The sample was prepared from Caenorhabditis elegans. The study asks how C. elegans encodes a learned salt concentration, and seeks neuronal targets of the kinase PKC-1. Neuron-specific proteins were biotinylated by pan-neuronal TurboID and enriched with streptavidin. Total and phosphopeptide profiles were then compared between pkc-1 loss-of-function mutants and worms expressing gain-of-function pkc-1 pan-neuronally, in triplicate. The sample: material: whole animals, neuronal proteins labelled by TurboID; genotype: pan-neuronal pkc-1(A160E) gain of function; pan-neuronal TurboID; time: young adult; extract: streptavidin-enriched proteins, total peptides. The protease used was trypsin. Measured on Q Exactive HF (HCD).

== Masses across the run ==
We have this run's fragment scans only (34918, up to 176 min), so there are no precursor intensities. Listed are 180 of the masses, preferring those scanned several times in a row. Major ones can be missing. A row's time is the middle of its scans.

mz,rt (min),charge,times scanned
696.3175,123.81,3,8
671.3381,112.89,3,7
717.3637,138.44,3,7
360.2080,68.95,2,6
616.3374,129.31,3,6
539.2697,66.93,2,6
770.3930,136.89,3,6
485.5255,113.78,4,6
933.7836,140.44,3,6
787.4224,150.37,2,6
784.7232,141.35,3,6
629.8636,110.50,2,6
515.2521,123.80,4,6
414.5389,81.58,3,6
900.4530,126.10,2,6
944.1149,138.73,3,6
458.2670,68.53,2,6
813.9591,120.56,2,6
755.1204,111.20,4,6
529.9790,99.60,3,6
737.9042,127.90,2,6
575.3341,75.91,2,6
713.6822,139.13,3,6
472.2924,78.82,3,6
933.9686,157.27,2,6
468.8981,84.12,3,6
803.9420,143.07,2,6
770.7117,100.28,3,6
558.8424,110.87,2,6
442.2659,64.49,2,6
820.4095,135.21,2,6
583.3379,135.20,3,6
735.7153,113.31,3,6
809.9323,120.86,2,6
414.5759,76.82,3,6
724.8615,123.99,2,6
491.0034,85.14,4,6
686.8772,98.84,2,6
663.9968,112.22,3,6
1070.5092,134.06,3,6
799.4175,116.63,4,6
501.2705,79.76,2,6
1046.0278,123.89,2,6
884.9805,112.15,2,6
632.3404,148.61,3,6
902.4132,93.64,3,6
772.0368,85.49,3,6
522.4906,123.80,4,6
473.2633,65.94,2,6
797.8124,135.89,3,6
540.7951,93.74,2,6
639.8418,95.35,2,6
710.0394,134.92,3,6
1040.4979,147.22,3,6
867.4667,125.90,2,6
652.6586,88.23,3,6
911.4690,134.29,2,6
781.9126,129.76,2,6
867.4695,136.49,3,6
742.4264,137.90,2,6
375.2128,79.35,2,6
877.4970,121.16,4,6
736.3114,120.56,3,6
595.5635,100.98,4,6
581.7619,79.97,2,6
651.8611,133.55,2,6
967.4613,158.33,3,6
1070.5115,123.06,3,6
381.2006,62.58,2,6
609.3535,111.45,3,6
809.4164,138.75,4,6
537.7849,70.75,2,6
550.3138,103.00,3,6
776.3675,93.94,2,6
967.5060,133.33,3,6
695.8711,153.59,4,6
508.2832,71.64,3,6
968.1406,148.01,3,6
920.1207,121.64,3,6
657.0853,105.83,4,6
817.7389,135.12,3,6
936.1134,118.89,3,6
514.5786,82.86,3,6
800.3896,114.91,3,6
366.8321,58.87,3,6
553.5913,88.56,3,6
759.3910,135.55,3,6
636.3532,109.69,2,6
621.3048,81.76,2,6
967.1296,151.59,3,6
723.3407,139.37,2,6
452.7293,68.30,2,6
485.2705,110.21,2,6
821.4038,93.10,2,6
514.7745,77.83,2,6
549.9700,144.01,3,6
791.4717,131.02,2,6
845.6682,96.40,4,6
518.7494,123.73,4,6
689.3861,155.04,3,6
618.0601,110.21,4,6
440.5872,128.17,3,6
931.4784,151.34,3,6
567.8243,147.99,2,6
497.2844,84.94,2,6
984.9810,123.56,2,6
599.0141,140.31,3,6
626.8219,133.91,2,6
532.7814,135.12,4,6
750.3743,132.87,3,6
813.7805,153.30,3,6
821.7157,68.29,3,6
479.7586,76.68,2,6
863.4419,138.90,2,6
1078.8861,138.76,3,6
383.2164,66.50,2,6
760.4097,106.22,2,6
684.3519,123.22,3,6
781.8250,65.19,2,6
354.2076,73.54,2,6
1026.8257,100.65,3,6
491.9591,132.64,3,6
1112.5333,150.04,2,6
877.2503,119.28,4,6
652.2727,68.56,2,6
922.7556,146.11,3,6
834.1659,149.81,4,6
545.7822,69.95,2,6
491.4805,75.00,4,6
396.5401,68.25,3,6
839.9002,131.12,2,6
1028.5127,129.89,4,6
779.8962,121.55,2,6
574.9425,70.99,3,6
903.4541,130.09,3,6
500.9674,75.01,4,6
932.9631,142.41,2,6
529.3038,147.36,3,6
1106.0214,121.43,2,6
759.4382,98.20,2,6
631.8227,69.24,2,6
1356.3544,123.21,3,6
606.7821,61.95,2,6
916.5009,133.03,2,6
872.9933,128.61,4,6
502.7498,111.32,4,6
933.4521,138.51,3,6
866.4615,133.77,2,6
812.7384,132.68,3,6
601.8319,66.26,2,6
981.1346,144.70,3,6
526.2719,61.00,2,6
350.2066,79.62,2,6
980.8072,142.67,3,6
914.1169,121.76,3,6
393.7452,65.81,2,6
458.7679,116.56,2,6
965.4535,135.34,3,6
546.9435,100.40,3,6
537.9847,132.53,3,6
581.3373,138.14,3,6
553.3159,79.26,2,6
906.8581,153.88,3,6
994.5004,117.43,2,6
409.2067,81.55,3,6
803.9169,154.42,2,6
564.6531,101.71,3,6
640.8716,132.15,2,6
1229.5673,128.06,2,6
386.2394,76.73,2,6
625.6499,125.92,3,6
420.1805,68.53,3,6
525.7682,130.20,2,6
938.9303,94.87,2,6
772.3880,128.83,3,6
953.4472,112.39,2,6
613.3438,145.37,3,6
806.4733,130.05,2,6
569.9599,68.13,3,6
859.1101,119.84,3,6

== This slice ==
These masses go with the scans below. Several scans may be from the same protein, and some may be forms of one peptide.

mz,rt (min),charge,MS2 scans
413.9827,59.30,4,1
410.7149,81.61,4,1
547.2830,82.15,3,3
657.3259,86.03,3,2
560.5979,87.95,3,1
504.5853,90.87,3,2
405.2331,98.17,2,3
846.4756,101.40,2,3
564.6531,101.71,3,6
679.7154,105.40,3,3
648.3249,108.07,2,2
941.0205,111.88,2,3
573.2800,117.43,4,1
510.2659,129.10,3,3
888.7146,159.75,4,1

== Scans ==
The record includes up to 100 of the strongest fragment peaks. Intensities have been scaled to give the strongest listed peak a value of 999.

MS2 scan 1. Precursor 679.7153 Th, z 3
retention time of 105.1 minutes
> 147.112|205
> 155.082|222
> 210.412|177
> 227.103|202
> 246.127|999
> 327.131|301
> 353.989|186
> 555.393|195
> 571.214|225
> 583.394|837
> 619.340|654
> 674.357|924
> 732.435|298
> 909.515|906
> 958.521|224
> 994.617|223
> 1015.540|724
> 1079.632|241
Annotation: 147.112 (y1) | 155.082 (internal-PG) | 227.103 (internal-PE) | 327.131 (internal-PGDG) | 583.394 (b5) | 619.340 (y6) | 732.435 (y7) | 909.515 (b9) | 958.521 (y9) | 1015.540 (y10) | 1079.632 (b11)
Call: RVTLIPGDGIGPEISASVQK (confidence 0.90)
Source protein: Probable isocitrate dehydrogenase [NAD] subunit alpha, mitochondrial (idha-1, Q93714)

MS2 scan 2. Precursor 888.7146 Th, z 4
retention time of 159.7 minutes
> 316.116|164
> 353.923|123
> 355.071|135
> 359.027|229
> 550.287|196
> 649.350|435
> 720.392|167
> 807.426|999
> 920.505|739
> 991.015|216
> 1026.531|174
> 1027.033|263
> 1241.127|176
Annotation: 550.287 (y4) | 649.350 (y5) | 720.392 (y6) | 807.426 (y7) | 920.505 (y8)
Call: GAAVFESVHGTAPDIAGQDKANPTALLLSAVMMLR (confidence 0.60)
Source protein: Probable isocitrate dehydrogenase [NAD] subunit alpha, mitochondrial (idha-1, Q93714), if the peptide is right

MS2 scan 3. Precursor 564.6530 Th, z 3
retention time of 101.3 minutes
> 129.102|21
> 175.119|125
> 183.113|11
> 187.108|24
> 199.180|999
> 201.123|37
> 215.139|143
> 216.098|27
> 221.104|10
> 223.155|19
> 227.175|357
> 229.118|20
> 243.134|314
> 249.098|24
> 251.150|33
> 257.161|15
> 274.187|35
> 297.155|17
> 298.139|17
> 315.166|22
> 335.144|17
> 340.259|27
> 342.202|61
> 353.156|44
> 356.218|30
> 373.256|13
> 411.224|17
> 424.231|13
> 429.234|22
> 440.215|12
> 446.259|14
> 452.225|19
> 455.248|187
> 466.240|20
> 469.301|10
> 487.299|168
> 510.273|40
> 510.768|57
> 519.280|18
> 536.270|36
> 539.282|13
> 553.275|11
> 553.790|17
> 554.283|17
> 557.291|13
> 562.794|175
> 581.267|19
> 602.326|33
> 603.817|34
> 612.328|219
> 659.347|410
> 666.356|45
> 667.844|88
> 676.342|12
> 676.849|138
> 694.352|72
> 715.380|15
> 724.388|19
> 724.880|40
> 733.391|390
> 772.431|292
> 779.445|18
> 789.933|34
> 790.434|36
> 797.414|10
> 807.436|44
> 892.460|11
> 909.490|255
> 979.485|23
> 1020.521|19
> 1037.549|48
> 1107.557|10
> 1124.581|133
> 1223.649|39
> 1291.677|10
Annotation: 175.119 (y1) | 187.108 (internal-VS) | 199.180 (a2) | 201.123 (internal-EV-CO) | 215.139 (internal-LE-CO) | 216.098 (internal-SQ) | 223.155 (internal-HL-CO) | 227.175 (b2) | 229.118 (internal-EV) | 243.134 (internal-LE) | 251.150 (internal-HL) | 257.161 (y2-NH3) | 274.187 (y2) | 297.155 (internal-VSQ-H2O) | 315.166 (internal-VSQ) | 335.144 (internal-SQH-H2O) | 340.259 (b3) | 342.202 (internal-LEV) | 353.156 (internal-SQH) | 356.218 (internal-ILE) | 373.256 (y3) | 429.234 (internal-LEVS) | 452.225 (internal-VSQH) | 455.248 (y8++) | 466.240 (internal-SQHL) | 469.301 (b4) | 487.299 (y4) | 510.273 (y9-H2O++) | 510.768 (y9-NH3++) | 519.280 (y9++) | 553.790 (y10-H2O++) | 554.283 (y10-NH3++) | 562.794 (y10++) | 602.326 (y5) | 603.817 (y11-NH3++) | 612.328 (y11++) | 659.347 (y6) | 667.844 (y12-H2O++) | 676.849 (y12++) | 724.388 (y13-H2O++) | 724.880 (y13-NH3++) | 733.391 (y13++) | 772.431 (y7) | 789.933 (y14++) | 790.434 (y14++ iso1) | 892.460 (y8-NH3) | 909.490 (y8) | 1020.521 (y9-NH3) | 1037.549 (y9) | 1107.557 (y10-NH3) | 1124.581 (y10) | 1223.649 (y11)
Call: LILEVSQHLGDNVVR (confidence 0.99)
Source protein: ATP synthase subunit beta, mitochondrial (atp-2, P46561)

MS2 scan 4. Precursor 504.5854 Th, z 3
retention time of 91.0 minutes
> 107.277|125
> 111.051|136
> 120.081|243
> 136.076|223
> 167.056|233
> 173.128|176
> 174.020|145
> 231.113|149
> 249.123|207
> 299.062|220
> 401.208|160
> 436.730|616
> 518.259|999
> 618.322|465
Annotation: 120.081 (imm. F) | 136.076 (imm. Y) | 249.123 (a2) | 401.208 (y6++) | 436.730 (y7++) | 518.259 (y8++) | 618.322 (y10++)
Call: EFSLYANVRPC[+57.0215]R (confidence 0.90)
Source protein: Probable isocitrate dehydrogenase [NAD] subunit alpha, mitochondrial (idha-1, Q93714)

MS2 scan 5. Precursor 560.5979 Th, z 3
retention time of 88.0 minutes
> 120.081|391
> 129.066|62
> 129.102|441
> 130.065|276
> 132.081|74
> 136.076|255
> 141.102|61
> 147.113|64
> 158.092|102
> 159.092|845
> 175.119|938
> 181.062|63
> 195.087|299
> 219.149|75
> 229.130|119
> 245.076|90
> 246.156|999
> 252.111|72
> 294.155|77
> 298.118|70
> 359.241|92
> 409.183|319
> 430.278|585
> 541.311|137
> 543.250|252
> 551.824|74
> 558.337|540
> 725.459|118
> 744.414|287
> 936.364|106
Annotation: 158.092 (y1-NH3) | 159.092 (imm. W) | 175.119 (y1) | 195.087 (b2) | 245.076 (internal-ED) | 294.155 (b3) | 359.241 (y3) | 409.183 (b4) | 430.278 (y4) | 541.311 (y5-NH3) | 558.337 (y5) | 744.414 (y6) | 936.364 (b9)
Call: GHVDPGEDEWQAAIR (confidence 0.99)
Source protein: Bis(5'-nucleosyl)-tetraphosphatase [asymmetrical] (ndx-4, Q9U2M7)

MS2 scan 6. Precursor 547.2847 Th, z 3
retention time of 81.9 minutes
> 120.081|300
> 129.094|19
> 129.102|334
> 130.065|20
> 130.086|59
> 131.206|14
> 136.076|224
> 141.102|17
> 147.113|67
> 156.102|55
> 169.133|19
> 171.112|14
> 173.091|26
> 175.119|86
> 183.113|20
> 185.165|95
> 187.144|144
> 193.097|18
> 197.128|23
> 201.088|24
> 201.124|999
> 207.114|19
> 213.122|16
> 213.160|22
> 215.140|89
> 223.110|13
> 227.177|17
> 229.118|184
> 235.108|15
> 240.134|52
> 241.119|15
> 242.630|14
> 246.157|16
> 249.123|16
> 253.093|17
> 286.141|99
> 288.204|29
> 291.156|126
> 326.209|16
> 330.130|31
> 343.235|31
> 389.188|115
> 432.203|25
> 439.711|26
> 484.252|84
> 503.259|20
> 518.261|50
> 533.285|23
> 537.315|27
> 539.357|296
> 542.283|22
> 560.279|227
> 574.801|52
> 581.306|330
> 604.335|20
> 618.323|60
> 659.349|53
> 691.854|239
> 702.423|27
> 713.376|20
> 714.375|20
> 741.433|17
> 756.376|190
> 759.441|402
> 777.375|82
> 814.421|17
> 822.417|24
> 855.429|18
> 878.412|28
Annotation: 120.081 (imm. F) | 136.076 (imm. Y) | 175.119 (y1) | 240.134 (b2-H2O) | 241.119 (b2-NH3) | 286.141 (y4-NH3++) | 432.203 (y3) | 518.261 (y8++) | 574.801 (y9++) | 618.323 (y10++) | 691.854 (y11++) | 756.376 (y12++) | 855.429 (y7-NH3)
Call: KEFSLYANVRPC[+57.0215]R (confidence 0.99)
Source protein: Probable isocitrate dehydrogenase [NAD] subunit alpha, mitochondrial (idha-1, Q93714)

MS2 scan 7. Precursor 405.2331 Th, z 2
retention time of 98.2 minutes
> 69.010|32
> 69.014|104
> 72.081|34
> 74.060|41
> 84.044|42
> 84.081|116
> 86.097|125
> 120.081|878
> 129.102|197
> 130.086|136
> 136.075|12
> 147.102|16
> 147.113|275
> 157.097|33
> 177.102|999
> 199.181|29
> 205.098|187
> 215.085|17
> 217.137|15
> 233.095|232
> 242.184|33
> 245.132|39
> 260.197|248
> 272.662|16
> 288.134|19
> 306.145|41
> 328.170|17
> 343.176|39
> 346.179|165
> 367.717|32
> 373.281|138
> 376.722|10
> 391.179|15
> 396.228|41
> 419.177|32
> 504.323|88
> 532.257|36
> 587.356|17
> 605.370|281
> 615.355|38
Annotation: 74.060 (imm. T) | 84.081 (imm. K-NH3) | 86.097 (imm. L/I) | 120.081 (imm. F) | 129.102 (y1-H2O) | 130.086 (y1-NH3) | 147.113 (y1) | 177.102 (a2) | 205.098 (b2) | 215.085 (internal-TM-H2O) | 217.137 (internal-MI-CO) | 233.095 (internal-TM) | 242.184 (y2-H2O) | 245.132 (internal-MI) | 260.197 (y2) | 288.134 (b3-H2O) | 306.145 (b3) | 328.170 (internal-TMI-H2O) | 346.179 (internal-TMI) | 367.717 (y6-H2O++) | 373.281 (y3) | 376.722 (y6++) | 396.228 (prec-H2O++) | 419.177 (b4-H2O) | 504.323 (y4) | 532.257 (b5-H2O) | 587.356 (y5-H2O) | 605.370 (y5)
Call: GFTMILK (confidence 0.99)
Source protein: ATP synthase subunit beta, mitochondrial (atp-2, P46561)

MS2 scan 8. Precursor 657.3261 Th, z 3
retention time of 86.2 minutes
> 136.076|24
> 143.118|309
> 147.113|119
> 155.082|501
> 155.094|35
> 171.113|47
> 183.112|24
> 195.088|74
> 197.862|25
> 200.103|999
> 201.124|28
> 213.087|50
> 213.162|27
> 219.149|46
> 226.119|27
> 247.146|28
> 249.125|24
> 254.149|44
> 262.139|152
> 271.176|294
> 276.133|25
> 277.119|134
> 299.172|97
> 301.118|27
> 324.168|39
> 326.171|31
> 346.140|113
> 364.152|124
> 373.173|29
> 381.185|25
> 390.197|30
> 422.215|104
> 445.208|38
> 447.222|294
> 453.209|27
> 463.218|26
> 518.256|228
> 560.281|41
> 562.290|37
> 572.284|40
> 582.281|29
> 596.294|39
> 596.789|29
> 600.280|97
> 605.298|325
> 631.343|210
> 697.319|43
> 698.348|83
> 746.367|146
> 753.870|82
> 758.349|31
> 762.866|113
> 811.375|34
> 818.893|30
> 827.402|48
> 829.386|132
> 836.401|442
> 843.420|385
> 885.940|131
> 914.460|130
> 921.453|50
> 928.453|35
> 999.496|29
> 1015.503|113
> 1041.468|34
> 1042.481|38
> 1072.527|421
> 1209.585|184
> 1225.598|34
Annotation: 143.118 (internal-AV-CO) | 147.113 (y1) | 171.113 (internal-AV) | 195.088 (internal-HG) | 200.103 (b3) | 213.087 (internal-PD) | 219.149 (internal-VF-CO) | 247.146 (internal-VF) | 249.125 (internal-FE-CO) | 262.139 (y2) | 271.176 (a4) | 277.119 (internal-FE) | 299.172 (b4) | 324.168 (internal-SVH) | 326.171 (internal-PDI) | 346.140 (internal-FES-H2O) | 364.152 (internal-FES) | 373.173 (y3-NH3) | 381.185 (internal-SVHG) | 390.197 (y3) | 422.215 (y8++) | 447.222 (y4) | 453.209 (internal-ESVH) | 463.218 (internal-VFES) | 518.256 (y5) | 596.294 (y12-H2O++) | 596.789 (y12-NH3++) | 605.298 (y12++) | 631.343 (y6) | 698.348 (y14++) | 746.367 (y7) | 753.870 (y15-H2O++) | 762.866 (y15++) | 827.402 (y16-H2O++) | 836.401 (y16++) | 843.420 (y8) | 885.940 (y17++) | 914.460 (y9) | 921.453 (y18++) | 1015.503 (y10) | 1072.527 (y11) | 1209.585 (y12)
Call: GAAVFESVHGTAPDIAGQDK (confidence 0.99)
Source protein: Probable isocitrate dehydrogenase [NAD] subunit alpha, mitochondrial (idha-1, Q93714)

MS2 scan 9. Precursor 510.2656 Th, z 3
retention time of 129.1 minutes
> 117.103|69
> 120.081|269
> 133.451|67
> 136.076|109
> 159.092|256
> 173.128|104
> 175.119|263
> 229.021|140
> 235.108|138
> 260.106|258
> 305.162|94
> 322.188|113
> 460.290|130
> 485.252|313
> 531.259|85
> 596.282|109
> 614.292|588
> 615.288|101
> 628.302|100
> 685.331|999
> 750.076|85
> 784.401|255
Annotation: 120.081 (imm. F) | 136.076 (imm. Y) | 175.119 (y1) | 260.106 (b2) | 305.162 (y2-NH3) | 322.188 (y2) | 485.252 (y3) | 531.259 (b5) | 596.282 (y4-H2O) | 614.292 (y4) | 685.331 (y5) | 784.401 (y6)
Call: VC[+57.0215]LTGLTVAEYFR (confidence 0.99)
Source protein: ATP synthase subunit beta, mitochondrial (atp-2, P46561)

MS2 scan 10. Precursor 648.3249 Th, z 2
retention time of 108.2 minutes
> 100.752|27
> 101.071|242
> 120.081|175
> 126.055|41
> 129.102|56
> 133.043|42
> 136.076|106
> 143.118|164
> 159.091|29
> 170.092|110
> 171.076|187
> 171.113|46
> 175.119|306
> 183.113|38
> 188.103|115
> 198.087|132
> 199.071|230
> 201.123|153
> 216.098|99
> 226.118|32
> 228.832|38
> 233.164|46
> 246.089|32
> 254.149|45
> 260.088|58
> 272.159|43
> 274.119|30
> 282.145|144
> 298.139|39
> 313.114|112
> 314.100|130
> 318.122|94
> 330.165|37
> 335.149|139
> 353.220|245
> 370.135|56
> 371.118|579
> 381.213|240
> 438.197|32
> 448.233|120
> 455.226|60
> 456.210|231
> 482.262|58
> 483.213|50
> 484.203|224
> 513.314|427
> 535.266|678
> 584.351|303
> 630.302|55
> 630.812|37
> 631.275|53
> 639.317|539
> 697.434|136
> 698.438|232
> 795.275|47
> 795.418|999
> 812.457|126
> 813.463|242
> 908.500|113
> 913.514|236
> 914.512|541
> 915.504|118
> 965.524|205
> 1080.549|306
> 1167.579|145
Annotation: 101.071 (a1) | 120.081 (imm. F) | 133.043 (imm. C(cam)) | 143.118 (internal-GL-CO) | 171.113 (internal-GL) | 175.119 (y1) | 183.113 (internal-LS-H2O) | 188.103 (a2) | 198.087 (b2-H2O) | 199.071 (b2-NH3) | 201.123 (internal-LS) | 216.098 (b2) | 260.088 (internal-SDG) | 313.114 (b3-H2O) | 314.100 (b3-NH3) | 318.122 (y2-NH3) | 335.149 (y2) | 370.135 (b4-H2O) | 371.118 (b4-NH3) | 448.233 (y3) | 483.213 (b5-H2O) | 484.203 (b5-NH3) | 535.266 (y4) | 631.275 (b6-NH3) | 639.317 (prec-H2O++) | 795.418 (y6) | 908.500 (y7) | 965.524 (y8) | 1080.549 (y9) | 1167.579 (y10)
Call: QSDGLFLSIC[+57.0215]R (confidence 0.99)
Source protein: Probable isocitrate dehydrogenase [NAD] subunit alpha, mitochondrial (idha-1, Q93714)

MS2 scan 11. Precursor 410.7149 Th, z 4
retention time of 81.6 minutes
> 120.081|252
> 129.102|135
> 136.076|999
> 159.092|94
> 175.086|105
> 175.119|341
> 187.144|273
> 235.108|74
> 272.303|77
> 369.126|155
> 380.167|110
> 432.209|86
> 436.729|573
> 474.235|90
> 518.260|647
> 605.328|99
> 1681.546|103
Annotation: 120.081 (imm. F) | 136.076 (imm. Y) | 175.119 (y1) | 235.108 (internal-FS) | 436.729 (y7++) | 474.235 (b4-H2O) | 518.260 (y8++) | 605.328 (b5)
Call: KEFSLYANVRPC[+57.0215]R (confidence 0.90)
Source protein: Probable isocitrate dehydrogenase [NAD] subunit alpha, mitochondrial (idha-1, Q93714)

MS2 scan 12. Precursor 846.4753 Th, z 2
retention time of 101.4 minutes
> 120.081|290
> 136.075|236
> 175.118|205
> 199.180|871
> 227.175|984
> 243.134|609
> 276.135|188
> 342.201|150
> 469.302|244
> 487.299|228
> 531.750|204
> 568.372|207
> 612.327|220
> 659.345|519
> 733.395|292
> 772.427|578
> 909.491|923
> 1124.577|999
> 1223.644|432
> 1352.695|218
Same neutral mass as scan 3, in a different charge state and at about the same time. Recurring here: scan 3's y4, y6, y7, y8, y10, y11, y11++ and y13++.
Annotation: 175.118 (y1) | 199.180 (a2) | 227.175 (b2) | 243.134 (internal-LE) | 342.201 (internal-LEV) | 469.302 (b4) | 487.299 (y4) | 568.372 (b5) | 612.327 (y11++) | 659.345 (y6) | 733.395 (y13++) | 772.427 (y7) | 909.491 (y8) | 1124.577 (y10) | 1223.644 (y11) | 1352.695 (y12)
Call: LILEVSQHLGDNVVR (confidence 0.99)
Source protein: ATP synthase subunit beta, mitochondrial (atp-2, P46561)

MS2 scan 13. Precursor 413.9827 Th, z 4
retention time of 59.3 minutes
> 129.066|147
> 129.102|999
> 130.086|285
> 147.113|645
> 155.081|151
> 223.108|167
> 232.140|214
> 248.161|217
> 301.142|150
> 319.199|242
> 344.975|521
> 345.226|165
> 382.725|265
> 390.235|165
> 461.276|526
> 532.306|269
Annotation: 129.102 (y1-H2O) | 130.086 (y1-NH3) | 147.113 (y1) | 248.161 (y2) | 319.199 (y3) | 382.725 (b8++) | 390.235 (y4) | 461.276 (y5) | 532.306 (y6)
Call: KGIHTGVATQQAAAATK (confidence 0.90)
Source protein: ATP synthase subunit beta, mitochondrial (atp-2, P46561)

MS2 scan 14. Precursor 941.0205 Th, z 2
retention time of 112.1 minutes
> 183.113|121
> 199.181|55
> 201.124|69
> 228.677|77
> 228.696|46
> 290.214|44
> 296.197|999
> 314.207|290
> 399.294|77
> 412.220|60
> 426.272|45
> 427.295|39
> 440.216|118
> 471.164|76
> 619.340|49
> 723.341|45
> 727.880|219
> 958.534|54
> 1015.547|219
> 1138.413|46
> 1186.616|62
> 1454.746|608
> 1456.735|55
Relative to scan 1, this peptide measures about 156.10 Da lighter. Recurring here: scan 1's y6, y9 and y10. Moved by the same mass: that scan's b5 to 427.295 (b4 here).
Annotation: 183.113 (b2-H2O) | 201.124 (b2) | 296.197 (b3-H2O) | 314.207 (b3) | 427.295 (b4) | 440.216 (internal-PGDGI) | 619.340 (y6) | 727.880 (y15++) | 958.534 (y9) | 1015.547 (y10) | 1454.746 (y15)
Call: VTLIPGDGIGPEISASVQK (confidence 0.90)
Source protein: Probable isocitrate dehydrogenase [NAD] subunit alpha, mitochondrial (idha-1, Q93714)

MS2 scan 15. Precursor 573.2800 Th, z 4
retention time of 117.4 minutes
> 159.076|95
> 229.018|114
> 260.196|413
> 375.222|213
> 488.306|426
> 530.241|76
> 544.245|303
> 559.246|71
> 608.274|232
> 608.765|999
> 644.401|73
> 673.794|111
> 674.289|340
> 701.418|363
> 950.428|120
Annotation: 260.196 (y2) | 375.222 (y3) | 488.306 (y4) | 544.245 (b9++) | 559.246 (b5) | 608.765 (b10++) | 644.401 (y6) | 674.289 (b11++) | 701.418 (y7) | 950.428 (b8)
Call: TREGN[+0.9840]DLYHEMIEGGVIDLK (confidence 0.90)
Source protein: ATP synthase subunit beta, mitochondrial (atp-2, P46561)

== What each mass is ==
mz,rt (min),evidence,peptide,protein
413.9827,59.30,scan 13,KGIHTGVATQQAAAATK,atp-2
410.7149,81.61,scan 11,KEFSLYANVRPC[+57.0215]R,idha-1
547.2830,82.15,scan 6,KEFSLYANVRPC[+57.0215]R,idha-1
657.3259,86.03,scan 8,GAAVFESVHGTAPDIAGQDK,idha-1
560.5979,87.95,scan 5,GHVDPGEDEWQAAIR,ndx-4
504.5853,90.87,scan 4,EFSLYANVRPC[+57.0215]R,idha-1
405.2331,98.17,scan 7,GFTMILK,atp-2
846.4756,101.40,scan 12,LILEVSQHLGDNVVR,atp-2
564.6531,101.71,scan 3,LILEVSQHLGDNVVR,atp-2
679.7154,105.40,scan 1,RVTLIPGDGIGPEISASVQK,idha-1
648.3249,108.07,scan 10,QSDGLFLSIC[+57.0215]R,idha-1
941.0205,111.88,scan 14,VTLIPGDGIGPEISASVQK,idha-1
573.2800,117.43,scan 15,TREGN[+0.9840]DLYHEMIEGGVIDLK,atp-2
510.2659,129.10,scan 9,VC[+57.0215]LTGLTVAEYFR,atp-2
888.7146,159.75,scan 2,GAAVFESVHGTAPDIAGQDKANPTALLLSAVMMLR (uncertain),"idha-1, if the peptide is right"

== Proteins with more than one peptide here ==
- Scans 1, 4, 6, 8, 10, 11 and 14: 6 peptides of Probable isocitrate dehydrogenase [NAD] subunit alpha, mitochondrial (idha-1, Q93714). These scans cover residues 26-45, 109-121, 199-209 and 274-293 of its 358 residues. Scan 2 may belong here too.
- Scans 3, 7, 9, 12, 13 and 15: 5 peptides of ATP synthase subunit beta, mitochondrial (atp-2, P46561). These scans cover residues 42-58, 104-118, 249-268, 291-303 and 499-505 of its 538 residues.